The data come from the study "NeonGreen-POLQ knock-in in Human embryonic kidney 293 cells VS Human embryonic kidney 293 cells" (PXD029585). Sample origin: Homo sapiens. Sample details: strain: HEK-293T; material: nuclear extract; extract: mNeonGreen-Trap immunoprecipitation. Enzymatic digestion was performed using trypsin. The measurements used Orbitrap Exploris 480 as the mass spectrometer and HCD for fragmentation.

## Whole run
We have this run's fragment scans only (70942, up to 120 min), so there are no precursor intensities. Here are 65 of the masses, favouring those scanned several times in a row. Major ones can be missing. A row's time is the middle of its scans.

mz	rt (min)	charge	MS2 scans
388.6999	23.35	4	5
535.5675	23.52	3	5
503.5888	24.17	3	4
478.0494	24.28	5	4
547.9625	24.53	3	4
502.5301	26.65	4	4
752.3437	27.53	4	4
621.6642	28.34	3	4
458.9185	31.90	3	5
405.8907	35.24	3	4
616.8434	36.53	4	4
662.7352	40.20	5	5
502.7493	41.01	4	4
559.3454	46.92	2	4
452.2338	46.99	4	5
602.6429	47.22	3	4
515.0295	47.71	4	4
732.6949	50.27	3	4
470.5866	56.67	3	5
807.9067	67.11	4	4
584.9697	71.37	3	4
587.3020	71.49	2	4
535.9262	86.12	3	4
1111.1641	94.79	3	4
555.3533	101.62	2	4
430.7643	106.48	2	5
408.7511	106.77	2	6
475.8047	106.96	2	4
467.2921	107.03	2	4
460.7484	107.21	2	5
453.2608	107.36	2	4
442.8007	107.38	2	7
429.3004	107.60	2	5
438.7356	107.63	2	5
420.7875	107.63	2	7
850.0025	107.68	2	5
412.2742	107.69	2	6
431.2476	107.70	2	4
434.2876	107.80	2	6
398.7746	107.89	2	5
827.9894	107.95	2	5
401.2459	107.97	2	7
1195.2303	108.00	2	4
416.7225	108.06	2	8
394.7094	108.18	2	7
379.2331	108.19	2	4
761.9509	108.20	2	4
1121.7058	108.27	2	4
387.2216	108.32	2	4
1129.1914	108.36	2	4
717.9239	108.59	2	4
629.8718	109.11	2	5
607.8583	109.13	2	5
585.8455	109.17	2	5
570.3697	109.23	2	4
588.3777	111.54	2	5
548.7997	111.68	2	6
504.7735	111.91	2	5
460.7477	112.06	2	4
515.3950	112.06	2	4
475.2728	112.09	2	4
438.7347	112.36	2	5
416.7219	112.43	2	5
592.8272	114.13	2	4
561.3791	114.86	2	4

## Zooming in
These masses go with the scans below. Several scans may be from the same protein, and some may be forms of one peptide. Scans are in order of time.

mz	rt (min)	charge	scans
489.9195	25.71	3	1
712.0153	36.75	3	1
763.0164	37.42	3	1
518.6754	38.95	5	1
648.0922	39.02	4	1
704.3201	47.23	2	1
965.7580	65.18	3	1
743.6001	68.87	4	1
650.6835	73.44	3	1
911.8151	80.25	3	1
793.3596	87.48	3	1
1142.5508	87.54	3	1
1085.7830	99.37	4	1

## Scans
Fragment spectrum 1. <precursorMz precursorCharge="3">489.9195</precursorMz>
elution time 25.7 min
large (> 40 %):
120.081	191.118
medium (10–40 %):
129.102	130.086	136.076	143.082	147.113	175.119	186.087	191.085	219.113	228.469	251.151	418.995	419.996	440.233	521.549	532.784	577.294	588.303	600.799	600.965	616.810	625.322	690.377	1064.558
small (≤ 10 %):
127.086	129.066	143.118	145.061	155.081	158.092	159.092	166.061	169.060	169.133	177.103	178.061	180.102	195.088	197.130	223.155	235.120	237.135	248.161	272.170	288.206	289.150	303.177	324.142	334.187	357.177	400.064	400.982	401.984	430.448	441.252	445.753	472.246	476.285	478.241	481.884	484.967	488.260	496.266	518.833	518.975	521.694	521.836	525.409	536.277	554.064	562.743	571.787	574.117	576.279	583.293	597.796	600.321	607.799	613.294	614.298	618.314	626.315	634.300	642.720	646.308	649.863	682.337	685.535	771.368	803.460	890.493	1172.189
Peaks accounted for: 175.12 [y1 +R]; 303.18 [y2 +Q]; 440.23 [y3 +H]; 577.29 [y4 +H]; 289.15 [y4++]; 690.38 [y5 +I]; 803.46 [y6 +L]; 890.49 [y7 +S]; 445.75 [y7++]; 1064.56 [y9 +SS]; 532.78 [y9++]; 625.32 [y11++ +GQ]; 219.11 [b2 +AF]; 583.29 [b11++]; 158.09 [y1-NH3]; 588.30 [y10-NH3++]; 616.81 [y11-NH3++]; 191.12 [a2]; 186.09 [GQ internal]; 223.16 [IH-CO internal]; 251.15 [IH internal]; 120.08 [imm F]
ID: AFGQSSSLIHHQR (confidence 99%)
Protein: Zinc finger protein 7 (ZNF7, P17097)

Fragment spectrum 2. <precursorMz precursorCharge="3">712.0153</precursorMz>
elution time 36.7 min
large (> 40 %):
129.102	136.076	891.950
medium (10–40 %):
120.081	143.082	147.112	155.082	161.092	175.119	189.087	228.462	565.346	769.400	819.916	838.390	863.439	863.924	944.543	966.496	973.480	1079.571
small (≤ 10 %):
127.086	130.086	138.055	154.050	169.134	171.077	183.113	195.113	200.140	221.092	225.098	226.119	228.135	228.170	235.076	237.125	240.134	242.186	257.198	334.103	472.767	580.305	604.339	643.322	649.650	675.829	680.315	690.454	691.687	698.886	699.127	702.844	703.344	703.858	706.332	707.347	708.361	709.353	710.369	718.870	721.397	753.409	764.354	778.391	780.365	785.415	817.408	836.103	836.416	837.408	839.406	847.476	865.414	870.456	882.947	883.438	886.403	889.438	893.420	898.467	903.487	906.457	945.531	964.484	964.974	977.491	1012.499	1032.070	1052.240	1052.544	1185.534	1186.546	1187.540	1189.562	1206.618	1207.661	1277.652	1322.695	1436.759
Peaks accounted for: 175.12 [y1 +R]; 580.31 [y4 +ELY]; 709.35 [y5 +E]; 838.39 [y6 +E]; 966.50 [y7 +K]; 1079.57 [y8 +L]; 1207.66 [y9 +K]; 604.34 [y9++]; 1322.70 [y10 +D]; 1436.76 [y11 +N]; 718.87 [y11++]; 769.40 [y12++ +T]; 819.92 [y13++ +T]; 863.44 [y14++ +S]; 891.95 [y15++ +G]; 973.48 [y16++ +Y]; 189.09 [b2 +ST]; 710.37 [y11-NH3++]; 882.95 [y15-H2O++]; 883.44 [y15-NH3++]; 964.48 [y16-H2O++]; 964.97 [y16-NH3++]; 171.08 [b2-H2O]; 161.09 [a2]; 706.33 [p-NH3+++]; 221.09 [YG internal]; 242.19 [KL internal]; 136.08 [imm Y]
ID: STYGSTTNDKLKEEELYR (confidence 99%)
Protein: Protein FAM161A (FAM161A, Q3B820)

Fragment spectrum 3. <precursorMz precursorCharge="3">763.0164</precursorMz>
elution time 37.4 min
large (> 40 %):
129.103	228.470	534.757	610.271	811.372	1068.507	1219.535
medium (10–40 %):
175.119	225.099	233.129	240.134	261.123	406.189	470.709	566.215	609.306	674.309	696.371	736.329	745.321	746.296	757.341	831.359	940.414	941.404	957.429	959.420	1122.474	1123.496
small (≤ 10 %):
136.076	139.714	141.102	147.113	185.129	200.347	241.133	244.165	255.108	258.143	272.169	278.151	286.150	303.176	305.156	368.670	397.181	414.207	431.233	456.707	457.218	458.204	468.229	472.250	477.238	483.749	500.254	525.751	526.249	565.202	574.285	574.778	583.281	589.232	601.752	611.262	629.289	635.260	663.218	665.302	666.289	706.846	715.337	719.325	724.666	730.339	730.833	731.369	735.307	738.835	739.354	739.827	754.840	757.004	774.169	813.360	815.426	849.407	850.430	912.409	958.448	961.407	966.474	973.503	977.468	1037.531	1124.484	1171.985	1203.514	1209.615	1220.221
Peaks accounted for: none
ID: unknown

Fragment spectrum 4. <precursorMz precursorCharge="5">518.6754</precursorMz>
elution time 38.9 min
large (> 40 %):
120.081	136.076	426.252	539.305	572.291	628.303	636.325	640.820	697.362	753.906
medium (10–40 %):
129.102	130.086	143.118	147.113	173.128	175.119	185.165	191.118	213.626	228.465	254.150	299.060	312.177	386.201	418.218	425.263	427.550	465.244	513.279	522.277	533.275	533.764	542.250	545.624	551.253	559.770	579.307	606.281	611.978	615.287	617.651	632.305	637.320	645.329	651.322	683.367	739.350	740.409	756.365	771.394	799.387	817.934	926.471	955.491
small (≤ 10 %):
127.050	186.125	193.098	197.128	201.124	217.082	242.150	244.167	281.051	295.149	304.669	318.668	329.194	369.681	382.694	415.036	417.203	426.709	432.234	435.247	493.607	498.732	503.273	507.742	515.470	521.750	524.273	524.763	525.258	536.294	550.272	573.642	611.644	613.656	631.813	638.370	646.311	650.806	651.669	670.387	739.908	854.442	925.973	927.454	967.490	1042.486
Peaks accounted for: 175.12 [y1 +R]; 312.18 [y2 +H]; 425.26 [y3 +L]; 539.31 [y4 +N]; 638.37 [y5 +V]; 854.44 [y7 +DT]; 955.49 [y8 +T]; 670.39 [b6]; 572.29 [b10++]; 640.82 [b11++ +H]; 427.55 [b11+++]; 697.36 [b12++ +L]; 465.24 [b12+++]; 753.91 [b13++ +I]; 817.93 [b14++ +Q]; 545.62 [b14+++]; 579.31 [b15+++ +T]; 925.97 [b16++ +D]; 617.65 [b16+++]; 295.15 [y2-NH3]; 522.28 [y4-NH3]; 533.28 [y9-H2O++]; 533.76 [y9-NH3++]; 120.08 [b2-NH3++]; 631.81 [b11-H2O++]; 632.31 [b11-NH3++]; 967.49 [b17-H2O++]; 173.13 [TV-CO internal]; 201.12 [TV internal]; 217.08 [TD internal]; 242.15 [IQ internal]; 926.47 [b16++ iso1]
ID: RVLATEDRSDHLIQTDTVNLHR (confidence 99%)
Protein: Ras-related protein Rab-9A (RAB9A, P51151)
Another precursor seems to contribute: FRQFGYQDSPGPR, charge 3, m/z 518.92; its peaks: 329.19 [y3]; 432.23 [b3]; 513.28 [y5]; 628.30 [y6]; 636.33 [b5]; 756.37 [y7]; 799.39 [b6]

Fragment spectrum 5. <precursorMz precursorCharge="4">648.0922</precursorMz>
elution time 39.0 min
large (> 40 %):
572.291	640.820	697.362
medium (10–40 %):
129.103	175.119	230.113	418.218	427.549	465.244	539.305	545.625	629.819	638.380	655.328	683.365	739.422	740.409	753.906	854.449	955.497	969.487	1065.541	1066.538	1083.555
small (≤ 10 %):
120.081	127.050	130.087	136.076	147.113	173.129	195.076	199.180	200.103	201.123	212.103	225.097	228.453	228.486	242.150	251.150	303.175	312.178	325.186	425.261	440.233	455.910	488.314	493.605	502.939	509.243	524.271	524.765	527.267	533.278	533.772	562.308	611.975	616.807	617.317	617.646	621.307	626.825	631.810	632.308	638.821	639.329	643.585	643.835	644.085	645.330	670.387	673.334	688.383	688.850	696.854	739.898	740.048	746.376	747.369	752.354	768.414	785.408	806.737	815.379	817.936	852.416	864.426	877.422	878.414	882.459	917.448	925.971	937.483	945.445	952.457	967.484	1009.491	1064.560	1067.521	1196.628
The same neutral mass as scan 4, in a different charge state and at about the same time. Recurring here: scan 4's b16+++, y1, y2, y3, y4, y5, y7 and y8.
Peaks accounted for: 175.12 [y1 +R]; 312.18 [y2 +H]; 425.26 [y3 +L]; 539.31 [y4 +N]; 638.38 [y5 +V]; 739.42 [y6 +T]; 854.45 [y7 +D]; 955.50 [y8 +T]; 1083.56 [y9 +Q]; 1196.63 [y10 +I]; 670.39 [b6]; 785.41 [b7 +D]; 572.29 [b10++ +RSD]; 640.82 [b11++ +H]; 427.55 [b11+++]; 697.36 [b12++ +L]; 465.24 [b12+++]; 753.91 [b13++ +I]; 502.94 [b13+++]; 817.94 [b14++ +Q]; 545.63 [b14+++]; 925.97 [b16++ +TD]; 617.65 [b16+++]; 937.48 [y8-H2O]; 1065.54 [y9-H2O]; 533.28 [y9-H2O++]; 533.77 [y9-NH3++]; 120.08 [b2-NH3++]; 631.81 [b11-H2O++]; 632.31 [b11-NH3++]; 688.85 [b12-NH3++]; 967.48 [b17-H2O++]; 643.59 [p-H2O++++]; 643.84 [p-NH3++++]; 173.13 [TV-CO internal]; 201.12 [TV internal]; 212.10 [QT-H2O internal]; 230.11 [QT internal]; 242.15 [IQ internal]; 251.15 [HL internal]; 644.09 [p-NH3++++ iso1]
ID: RVLATEDRSDHLIQTDTVNLHR (confidence 99%)
Protein: Ras-related protein Rab-9A (RAB9A, P51151)

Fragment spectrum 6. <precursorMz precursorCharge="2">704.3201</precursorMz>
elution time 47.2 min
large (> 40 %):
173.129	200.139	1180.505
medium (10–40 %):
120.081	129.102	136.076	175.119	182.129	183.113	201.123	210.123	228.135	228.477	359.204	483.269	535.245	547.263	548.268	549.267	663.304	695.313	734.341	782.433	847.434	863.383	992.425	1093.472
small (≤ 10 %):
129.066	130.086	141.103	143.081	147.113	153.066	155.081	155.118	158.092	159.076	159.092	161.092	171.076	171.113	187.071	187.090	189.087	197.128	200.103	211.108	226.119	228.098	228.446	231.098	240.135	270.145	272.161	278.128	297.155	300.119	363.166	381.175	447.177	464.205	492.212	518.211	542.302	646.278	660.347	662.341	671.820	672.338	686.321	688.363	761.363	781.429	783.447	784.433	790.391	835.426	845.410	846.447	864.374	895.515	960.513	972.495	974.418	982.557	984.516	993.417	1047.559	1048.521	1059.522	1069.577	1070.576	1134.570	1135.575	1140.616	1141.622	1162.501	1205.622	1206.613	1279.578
Peaks accounted for: 175.12 [y1 +R]; 278.13 [y2 +C]; 464.21 [y3 +W]; 535.25 [y4 +A]; 663.30 [y5 +Q]; 734.34 [y6 +A]; 863.38 [y7 +E]; 992.43 [y8 +E]; 1093.47 [y9 +T]; 1180.51 [y10 +S]; 1279.58 [y11 +V]; 228.14 [b2 +QV]; 158.09 [y1-NH3]; 447.18 [y3-NH3]; 646.28 [y5-NH3]; 974.42 [y8-H2O]; 1162.50 [y10-H2O]; 210.12 [b2-H2O]; 211.11 [b2-NH3]; 297.16 [b3-H2O]; 200.14 [a2]; 695.31 [p-H2O++]; 161.09 [ST-CO internal]; 171.08 [ST-H2O internal]; 189.09 [ST internal]; 200.10 [AQ internal]; 231.10 [TE internal]; 159.09 [imm W]
ID: QVSTEEAQAWCR (confidence 99%)
Protein: Ras-related protein Rab-9A (RAB9A, P51151)

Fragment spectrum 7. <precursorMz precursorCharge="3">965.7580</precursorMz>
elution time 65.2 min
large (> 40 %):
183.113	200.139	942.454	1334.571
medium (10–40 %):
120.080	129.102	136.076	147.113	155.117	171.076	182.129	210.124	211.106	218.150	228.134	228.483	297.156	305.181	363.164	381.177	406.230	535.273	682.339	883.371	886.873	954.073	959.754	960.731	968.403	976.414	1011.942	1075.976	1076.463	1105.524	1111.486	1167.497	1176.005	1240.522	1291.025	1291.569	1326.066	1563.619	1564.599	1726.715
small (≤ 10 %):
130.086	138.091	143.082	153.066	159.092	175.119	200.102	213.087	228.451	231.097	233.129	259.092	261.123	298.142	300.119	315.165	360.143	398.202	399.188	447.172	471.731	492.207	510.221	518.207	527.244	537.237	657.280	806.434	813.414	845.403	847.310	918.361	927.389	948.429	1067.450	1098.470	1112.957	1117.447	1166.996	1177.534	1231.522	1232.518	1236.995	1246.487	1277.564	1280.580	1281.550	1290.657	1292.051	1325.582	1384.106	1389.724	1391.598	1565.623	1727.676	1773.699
Peaks accounted for: 147.11 [y1 +K]; 218.15 [y2 +A]; 305.18 [y3 +S]; 406.23 [y4 +T]; 535.27 [y5 +E]; 682.34 [y6 +F]; 845.40 [y7 +Y]; 942.45 [y8 +P]; 471.73 [y8++]; 1105.52 [y9 +Y]; 1277.56 [y11 +GD]; 1391.60 [y12 +N]; 883.37 [y15++ +CRD]; 976.41 [y16++ +W]; 1011.94 [y17++ +A]; 1075.98 [y18++ +Q]; 1111.49 [y19++ +A]; 1176.01 [y20++ +E]; 1240.52 [y21++ +E]; 1334.57 [y23++ +ST]; 1384.11 [y24++ +V]; 228.13 [b2 +QV]; 315.17 [b3 +S]; 129.10 [y1-H2O]; 130.09 [y1-NH3]; 1067.45 [y18-NH3++]; 1167.00 [y20-H2O++]; 1167.50 [y20-NH3++]; 1231.52 [y21-H2O++]; 1325.58 [y23-H2O++]; 1326.07 [y23-NH3++]; 210.12 [b2-H2O]; 211.11 [b2-NH3]; 297.16 [b3-H2O]; 298.14 [b3-NH3]; 398.20 [b4-H2O]; 399.19 [b4-NH3]; 527.24 [b5-H2O]; 657.28 [b6-NH3]; 927.39 [b9-NH3]; 1773.70 [b16-NH3]; 886.87 [b16-H2O++]; 968.40 [b17-H2O++]; 1098.47 [b19-H2O++]; 1237.00 [b21-NH3++]; 200.14 [a2]; 959.75 [p-H2O+++]; 200.10 [AQ internal]; 213.09 [TE-H2O internal]; 231.10 [TE internal]; 233.13 [YP-CO internal]; 259.09 [EE internal]; 261.12 [YP internal]; 360.14 [TEE internal]; 447.17 [STEE internal]; 537.24 [PYFE internal]; 120.08 [imm F]; 136.08 [imm Y]; 159.09 [imm W]
ID: QVSTEEAQAWCRDNGDYPYFETSAK (confidence 99%)
Protein: Ras-related protein Rab-9A (RAB9A, P51151)

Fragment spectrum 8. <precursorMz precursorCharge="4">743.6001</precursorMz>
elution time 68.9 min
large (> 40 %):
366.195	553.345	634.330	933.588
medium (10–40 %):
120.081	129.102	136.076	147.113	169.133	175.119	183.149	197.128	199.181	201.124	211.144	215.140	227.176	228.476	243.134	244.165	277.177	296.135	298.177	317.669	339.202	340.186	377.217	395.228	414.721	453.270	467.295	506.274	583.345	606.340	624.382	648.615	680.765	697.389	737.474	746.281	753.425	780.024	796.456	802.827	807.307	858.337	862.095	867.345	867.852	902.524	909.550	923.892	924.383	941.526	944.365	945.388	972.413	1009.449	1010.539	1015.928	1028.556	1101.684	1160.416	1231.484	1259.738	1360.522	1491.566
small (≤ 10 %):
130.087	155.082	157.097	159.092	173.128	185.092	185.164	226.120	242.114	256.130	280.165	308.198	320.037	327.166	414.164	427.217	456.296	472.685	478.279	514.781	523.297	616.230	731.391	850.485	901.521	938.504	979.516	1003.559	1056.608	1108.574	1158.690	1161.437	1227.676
Peaks accounted for: 147.11 [y1 +K]; 1360.52 [y14]; 680.77 [y14++]; 1491.57 [y15 +M]; 746.28 [y15++]; 802.83 [y16++ +L]; 867.35 [y17++ +E]; 923.89 [y18++ +L]; 972.41 [y19++ +P]; 648.62 [y19+++]; 1015.93 [y20++ +S]; 780.02 [y23+++ +PPL]; 296.14 [b3 +TGH]; 506.27 [b5 +PL]; 634.33 [b6 +Q]; 317.67 [b6++]; 731.39 [b7 +P]; 366.20 [b7++]; 414.72 [b8++ +P]; 941.53 [b9 +L]; 1028.56 [b10 +S]; 514.78 [b10++]; 129.10 [y1-H2O]; 130.09 [y1-NH3]; 807.31 [y9-H2O]; 944.37 [y10-H2O]; 472.69 [y10-H2O++]; 1161.44 [y12-NH3]; 1231.48 [y13-H2O]; 858.34 [y17-H2O++]; 1010.54 [b10-H2O]; 1108.57 [b11-NH3]; 478.28 [a5]; 606.34 [a6]; 280.17 [PLS-H2O internal]; 298.18 [PLS internal]; 308.20 [PPL internal]; 339.20 [PLQ internal]; 340.19 [PLE internal]; 395.23 [PPLS internal]; 427.22 [SPLE internal]; 453.27 [PLEL internal]; 867.85 [y17++ iso1]
ID: TGHPLQPPLSPLELME[-18.0106]ASEHGGCSTP[+15.9949]GCK (confidence 35%); alternatively other (confidence 65%)
Protein: Lethal(3)malignant brain tumor-like protein 3 (L3MBTL3, Q96JM7), if the peptide is right

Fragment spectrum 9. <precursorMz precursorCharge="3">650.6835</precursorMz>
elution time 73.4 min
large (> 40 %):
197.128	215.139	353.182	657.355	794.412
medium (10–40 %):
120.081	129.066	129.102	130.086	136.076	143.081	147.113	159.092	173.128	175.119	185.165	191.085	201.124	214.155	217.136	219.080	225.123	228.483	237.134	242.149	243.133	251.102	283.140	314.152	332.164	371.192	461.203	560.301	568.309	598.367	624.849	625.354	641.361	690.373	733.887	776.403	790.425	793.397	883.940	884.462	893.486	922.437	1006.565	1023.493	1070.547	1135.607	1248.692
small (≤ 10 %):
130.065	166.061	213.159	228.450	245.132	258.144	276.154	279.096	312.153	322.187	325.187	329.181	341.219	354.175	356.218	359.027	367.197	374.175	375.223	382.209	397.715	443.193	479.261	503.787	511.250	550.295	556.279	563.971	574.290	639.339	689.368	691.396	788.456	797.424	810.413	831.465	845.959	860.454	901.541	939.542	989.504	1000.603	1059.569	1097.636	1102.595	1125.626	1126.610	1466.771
Peaks accounted for: 147.11 [y1 +K]; 276.15 [y2 +E]; 375.22 [y3 +V]; 560.30 [y5 +GQ]; 657.36 [y6 +P]; 329.18 [y6++]; 794.41 [y7 +H]; 397.72 [y7++]; 893.49 [y8 +V]; 1006.57 [y9 +I]; 503.79 [y9++]; 1135.61 [y10 +E]; 568.31 [y10++]; 1248.69 [y11 +L]; 624.85 [y11++]; 690.37 [y12++ +M]; 1466.77 [y13 +S]; 733.89 [y13++]; 790.43 [y14++ +L]; 243.13 [b2 +EL]; 371.19 [b3 +Q]; 129.10 [y1-H2O]; 130.09 [y1-NH3]; 258.14 [y2-H2O]; 639.34 [y6-H2O]; 776.40 [y7-H2O]; 225.12 [b2-H2O]; 353.18 [b3-H2O]; 797.42 [b7-H2O]; 215.14 [a2]; 173.13 [LS-CO internal]; 185.17 [IV-CO internal]; 191.09 [SM-CO internal]; 201.12 [LS internal]; 213.16 [IV internal]; 214.16 [LQ-CO internal]; 217.14 [ML-CO internal]; 219.08 [SM internal]; 237.13 [VH internal]; 242.15 [LQ internal]; 245.13 [ML internal]; 283.14 [PGQ internal]; 314.15 [LSM-H2O internal]; 332.16 [LSM internal]; 356.22 [LEI internal]; 374.18 [MLE internal]; 382.21 [PGQV internal]; 461.20 [SMLE internal]; 479.26 [EIVH internal]; 511.25 [PGQVE internal]; 625.35 [y11++ iso1]
ID: ELQLSMLEIVHPGQVEK (confidence 99%)
Protein: IQ calmodulin-binding motif-containing protein 1 (IQCB1, Q15051)

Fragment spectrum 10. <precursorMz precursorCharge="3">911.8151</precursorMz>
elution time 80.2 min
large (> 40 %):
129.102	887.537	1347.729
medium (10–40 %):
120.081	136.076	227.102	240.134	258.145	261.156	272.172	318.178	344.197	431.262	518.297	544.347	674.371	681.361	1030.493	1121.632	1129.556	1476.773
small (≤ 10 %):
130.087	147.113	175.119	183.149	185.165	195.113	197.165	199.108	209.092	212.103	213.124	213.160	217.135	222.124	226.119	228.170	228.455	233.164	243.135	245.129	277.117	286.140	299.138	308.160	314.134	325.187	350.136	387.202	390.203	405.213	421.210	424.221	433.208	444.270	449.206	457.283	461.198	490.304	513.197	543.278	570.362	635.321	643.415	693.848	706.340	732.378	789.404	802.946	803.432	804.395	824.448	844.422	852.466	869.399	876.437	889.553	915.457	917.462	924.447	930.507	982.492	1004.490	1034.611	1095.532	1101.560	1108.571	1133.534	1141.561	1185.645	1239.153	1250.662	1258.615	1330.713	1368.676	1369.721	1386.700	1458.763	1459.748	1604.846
Peaks accounted for: 147.11 [y1 +K]; 261.16 [y2 +N]; 318.18 [y3 +G]; 431.26 [y4 +L]; 544.35 [y5 +I]; 643.42 [y6 +V]; 887.54 [y8 +PF]; 444.27 [y8++]; 1034.61 [y9 +F]; 1121.63 [y10 +S]; 1250.66 [y11 +E]; 1347.73 [y12 +P]; 674.37 [y12++]; 1476.77 [y13 +E]; 1604.85 [y14 +K]; 802.95 [y14++]; 852.47 [y15++ +V]; 1108.57 [y19++]; 258.15 [b2 +KE]; 405.21 [b3 +F]; 518.30 [b4 +I]; 681.36 [b5 +Y]; 844.42 [b6 +Y]; 915.46 [b7 +A]; 1030.49 [b8 +D]; 1129.56 [b9 +V]; 1386.70 [b11 +KE]; 693.85 [b11++]; 1095.53 [b18++]; 129.10 [y1-H2O]; 130.09 [y1-NH3]; 1330.71 [y12-NH3]; 1458.76 [y13-H2O]; 1459.75 [y13-NH3]; 240.13 [b2-H2O]; 387.20 [b3-H2O]; 1368.68 [b11-H2O]; 490.30 [a4]; 1101.56 [a9]; 185.17 [VI-CO internal]; 199.11 [EP-CO internal]; 209.09 [EP-H2O internal]; 213.16 [VI internal]; 217.14 [FP-CO internal]; 227.10 [EP internal]; 228.17 [VK internal]; 245.13 [FP internal]; 277.12 [EF internal]; 286.14 [ADV internal]; 314.13 [PES internal]; 344.20 [PFV internal]; 350.14 [YAD internal]; 390.20 [EFI internal]; 424.22 [FIY internal]; 449.21 [YADV internal]; 457.28 [PFVI internal]; 513.20 [YYAD internal]; 570.36 [PFVIL internal]; 120.08 [imm F]; 136.08 [imm Y]
ID: KEFIYYADVKEPESFPFVILGNK (confidence 99%)
Protein: Ras-related protein Rab-9A (RAB9A, P51151)

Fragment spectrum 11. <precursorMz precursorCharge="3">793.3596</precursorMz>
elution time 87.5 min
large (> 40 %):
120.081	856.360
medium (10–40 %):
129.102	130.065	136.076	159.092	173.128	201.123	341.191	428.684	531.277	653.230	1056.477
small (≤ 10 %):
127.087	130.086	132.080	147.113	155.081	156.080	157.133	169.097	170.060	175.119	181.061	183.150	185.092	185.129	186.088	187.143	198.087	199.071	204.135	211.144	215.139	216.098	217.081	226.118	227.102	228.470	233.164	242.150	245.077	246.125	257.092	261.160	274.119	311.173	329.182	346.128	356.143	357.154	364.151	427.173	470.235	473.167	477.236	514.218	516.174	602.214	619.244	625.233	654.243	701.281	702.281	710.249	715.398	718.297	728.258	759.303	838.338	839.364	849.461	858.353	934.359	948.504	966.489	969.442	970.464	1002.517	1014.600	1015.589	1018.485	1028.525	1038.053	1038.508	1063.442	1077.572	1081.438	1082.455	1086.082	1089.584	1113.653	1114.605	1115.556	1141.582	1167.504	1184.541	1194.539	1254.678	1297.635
Peaks accounted for: 147.11 [y1 +K]; 204.14 [y2 +G]; 341.19 [y3 +H]; 470.24 [y4 +E]; 702.28 [y6 +CE]; 759.30 [y7 +G]; 856.36 [y8 +P]; 428.68 [y8++]; 969.44 [y9 +L]; 1056.48 [y10 +S]; 1184.54 [y11 +Q]; 1297.64 [y12 +I]; 274.12 [b2 +WS]; 619.24 [b5 +TDE]; 718.30 [b6 +V]; 1081.44 [b9 +SEF]; 1194.54 [b10 +I]; 129.10 [y1-H2O]; 130.09 [y1-NH3]; 838.34 [y8-H2O]; 1167.50 [y11-NH3]; 357.15 [b3-H2O]; 1063.44 [b9-H2O]; 246.13 [a2]; 127.09 [PG-CO internal]; 155.08 [PG internal]; 173.13 [SL-CO internal]; 183.15 [LP-CO internal]; 198.09 [QS-H2O internal]; 199.07 [TD-H2O internal]; 201.12 [SL internal]; 211.14 [LP internal]; 216.10 [QS internal]; 217.08 [TD internal]; 233.16 [FI-CO internal]; 242.15 [IQ internal]; 245.08 [DE internal]; 261.16 [FI internal]; 311.17 [IQS-H2O internal]; 329.18 [IQS internal]; 364.15 [SEF internal]; 477.24 [SEFI internal]; 516.17 [PGCEE internal]; 653.23 [PGCEEH internal]; 120.08 [imm F]; 159.09 [imm W]
ID: WSTDEVSEFIQSLPGCEEHGK (confidence 99%)
Protein: Lethal(3)malignant brain tumor-like protein 3 (L3MBTL3, Q96JM7)

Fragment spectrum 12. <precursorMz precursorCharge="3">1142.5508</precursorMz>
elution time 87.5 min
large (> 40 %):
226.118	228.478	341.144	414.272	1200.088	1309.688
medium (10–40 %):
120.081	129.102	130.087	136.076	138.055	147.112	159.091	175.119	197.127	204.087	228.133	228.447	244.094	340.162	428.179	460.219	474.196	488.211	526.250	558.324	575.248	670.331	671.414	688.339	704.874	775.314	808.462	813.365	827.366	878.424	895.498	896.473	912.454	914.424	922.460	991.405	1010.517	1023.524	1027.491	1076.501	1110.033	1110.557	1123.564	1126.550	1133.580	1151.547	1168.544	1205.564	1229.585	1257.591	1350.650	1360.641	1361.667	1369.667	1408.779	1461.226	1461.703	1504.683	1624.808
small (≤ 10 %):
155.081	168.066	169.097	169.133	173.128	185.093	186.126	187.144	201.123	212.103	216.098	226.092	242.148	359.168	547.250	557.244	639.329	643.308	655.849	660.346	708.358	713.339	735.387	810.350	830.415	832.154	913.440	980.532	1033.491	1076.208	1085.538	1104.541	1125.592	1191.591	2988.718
Peaks accounted for: 147.11 [y1 +K]; 414.27 [y4 +PGL]; 558.32 [y6 +GS]; 671.41 [y7 +L]; 808.46 [y8 +H]; 895.50 [y9 +S]; 1010.52 [y10 +D]; 1309.69 [y12 +WL]; 1408.78 [y13 +V]; 704.87 [y13++]; 1624.81 [y15 +SE]; 1151.55 [y22++]; 1200.09 [y23++ +P]; 1369.67 [y26++ +PQN]; 201.12 [b2 +IS]; 688.34 [b6]; 913.44 [b8 +PQ]; 1027.49 [b9 +N]; 129.10 [y1-H2O]; 130.09 [y1-NH3]; 242.15 [y5-H2O++]; 1360.64 [y26-H2O++]; 670.33 [b6-H2O]; 173.13 [a2]; 340.16 [PQN internal]; 341.14 [PQD internal]; 359.17 [PGFG internal]; 428.18 [SPQD internal]; 474.20 [PGFGD internal]; 488.21 [PQDF internal]; 120.08 [imm F]; 159.09 [imm W]
ID: ISPQDFPQNPGFGDVSDSEVWLDSHLGSPGLK (confidence 90%)
Protein: Zinc finger protein 7 (ZNF7, P17097)

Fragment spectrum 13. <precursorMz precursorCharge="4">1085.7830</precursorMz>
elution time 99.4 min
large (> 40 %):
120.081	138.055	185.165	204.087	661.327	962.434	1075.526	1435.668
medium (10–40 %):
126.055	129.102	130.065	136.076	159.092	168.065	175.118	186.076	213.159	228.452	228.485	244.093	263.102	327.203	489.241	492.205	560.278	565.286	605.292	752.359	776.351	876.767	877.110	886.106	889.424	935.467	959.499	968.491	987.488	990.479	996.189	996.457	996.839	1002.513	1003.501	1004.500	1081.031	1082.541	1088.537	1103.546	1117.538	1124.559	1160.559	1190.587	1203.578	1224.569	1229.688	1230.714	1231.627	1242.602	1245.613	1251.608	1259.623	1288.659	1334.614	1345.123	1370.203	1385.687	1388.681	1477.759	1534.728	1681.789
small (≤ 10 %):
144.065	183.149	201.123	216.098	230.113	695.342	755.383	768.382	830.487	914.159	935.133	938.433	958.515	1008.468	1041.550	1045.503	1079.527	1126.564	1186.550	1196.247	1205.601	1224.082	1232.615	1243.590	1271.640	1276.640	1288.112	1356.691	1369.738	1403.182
Peaks accounted for: 175.12 [y1 +R]; 489.24 [y4 +GQE]; 560.28 [y5 +A]; 661.33 [y6 +T]; 776.35 [y7 +D]; 962.43 [y8 +W]; 1075.53 [y9 +I]; 1203.58 [y10 +Q]; 1334.61 [y11 +M]; 1435.67 [y12 +T]; 1534.73 [y13 +V]; 1681.79 [y14 +F]; 938.43 [y16++ +GH]; 1045.50 [y18++ +VD]; 1224.08 [y21++ +DLE]; 1288.11 [y22++ +K]; 1345.12 [y23++ +N]; 263.10 [b2 +FD]; 492.21 [b4 +TQ]; 605.29 [b5 +L]; 752.36 [b6 +F]; 889.42 [b7 +H]; 990.48 [b8 +T]; 1103.55 [b9 +I]; 1160.56 [b10 +G]; 1259.62 [b11 +V]; 1388.68 [b12 +E]; 768.38 [b13++ +F]; 1003.50 [b17++]; 1124.56 [b19++ +LE]; 1231.63 [b21++ +VD]; 886.11 [b23+++ +GH]; 935.13 [b24+++ +F]; 1186.55 [y10-NH3]; 1242.60 [b11-NH3]; 1251.61 [b22-NH3++]; 201.12 [VT internal]; 230.11 [TQ internal]; 120.08 [imm F]; 159.09 [imm W]; 935.47 [b24+++ iso1]
ID: FDTQLFHTIGVEFLNKDLEVDGHFVTMQIWDTAGQER via the M+3 peak (confidence 99%)
Protein: Ras-related protein Rab-9A (RAB9A, P51151)

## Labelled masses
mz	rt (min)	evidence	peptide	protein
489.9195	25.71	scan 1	AFGQSSSLIHHQR	ZNF7
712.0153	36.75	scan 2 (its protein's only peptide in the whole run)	STYGSTTNDKLKEEELYR	FAM161A (rests on one peptide)
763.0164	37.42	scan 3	unassigned	-
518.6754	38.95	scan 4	RVLATEDRSDHLIQTDTVNLHR	RAB9A
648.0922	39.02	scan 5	RVLATEDRSDHLIQTDTVNLHR	RAB9A
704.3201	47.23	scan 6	QVSTEEAQAWCR	RAB9A
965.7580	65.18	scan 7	QVSTEEAQAWCRDNGDYPYFETSAK	RAB9A
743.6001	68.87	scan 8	TGHPLQPPLSPLELME[-18.0106]ASEHGGCSTP[+15.9949]GCK (only a guess)	L3MBTL3, if the peptide is right
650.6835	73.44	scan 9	ELQLSMLEIVHPGQVEK	IQCB1
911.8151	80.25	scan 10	KEFIYYADVKEPESFPFVILGNK	RAB9A
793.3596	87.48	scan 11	WSTDEVSEFIQSLPGCEEHGK	L3MBTL3
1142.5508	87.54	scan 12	ISPQDFPQNPGFGDVSDSEVWLDSHLGSPGLK	ZNF7
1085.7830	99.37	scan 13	FDTQLFHTIGVEFLNKDLEVDGHFVTMQIWDTAGQER via the M+3 peak	RAB9A

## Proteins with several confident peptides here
- Scans 1 and 12: 2 peptides of Zinc finger protein 7 (ZNF7, P17097). These scans cover residues 111-142 and 314-326 of its 686 residues.
- Scans 4, 5, 6, 7, 10 and 13: 5 peptides of Ras-related protein Rab-9A (RAB9A, P51151). These scans cover residues 32-68, 103-125, 132-156 and 171-192 of its 201 residues.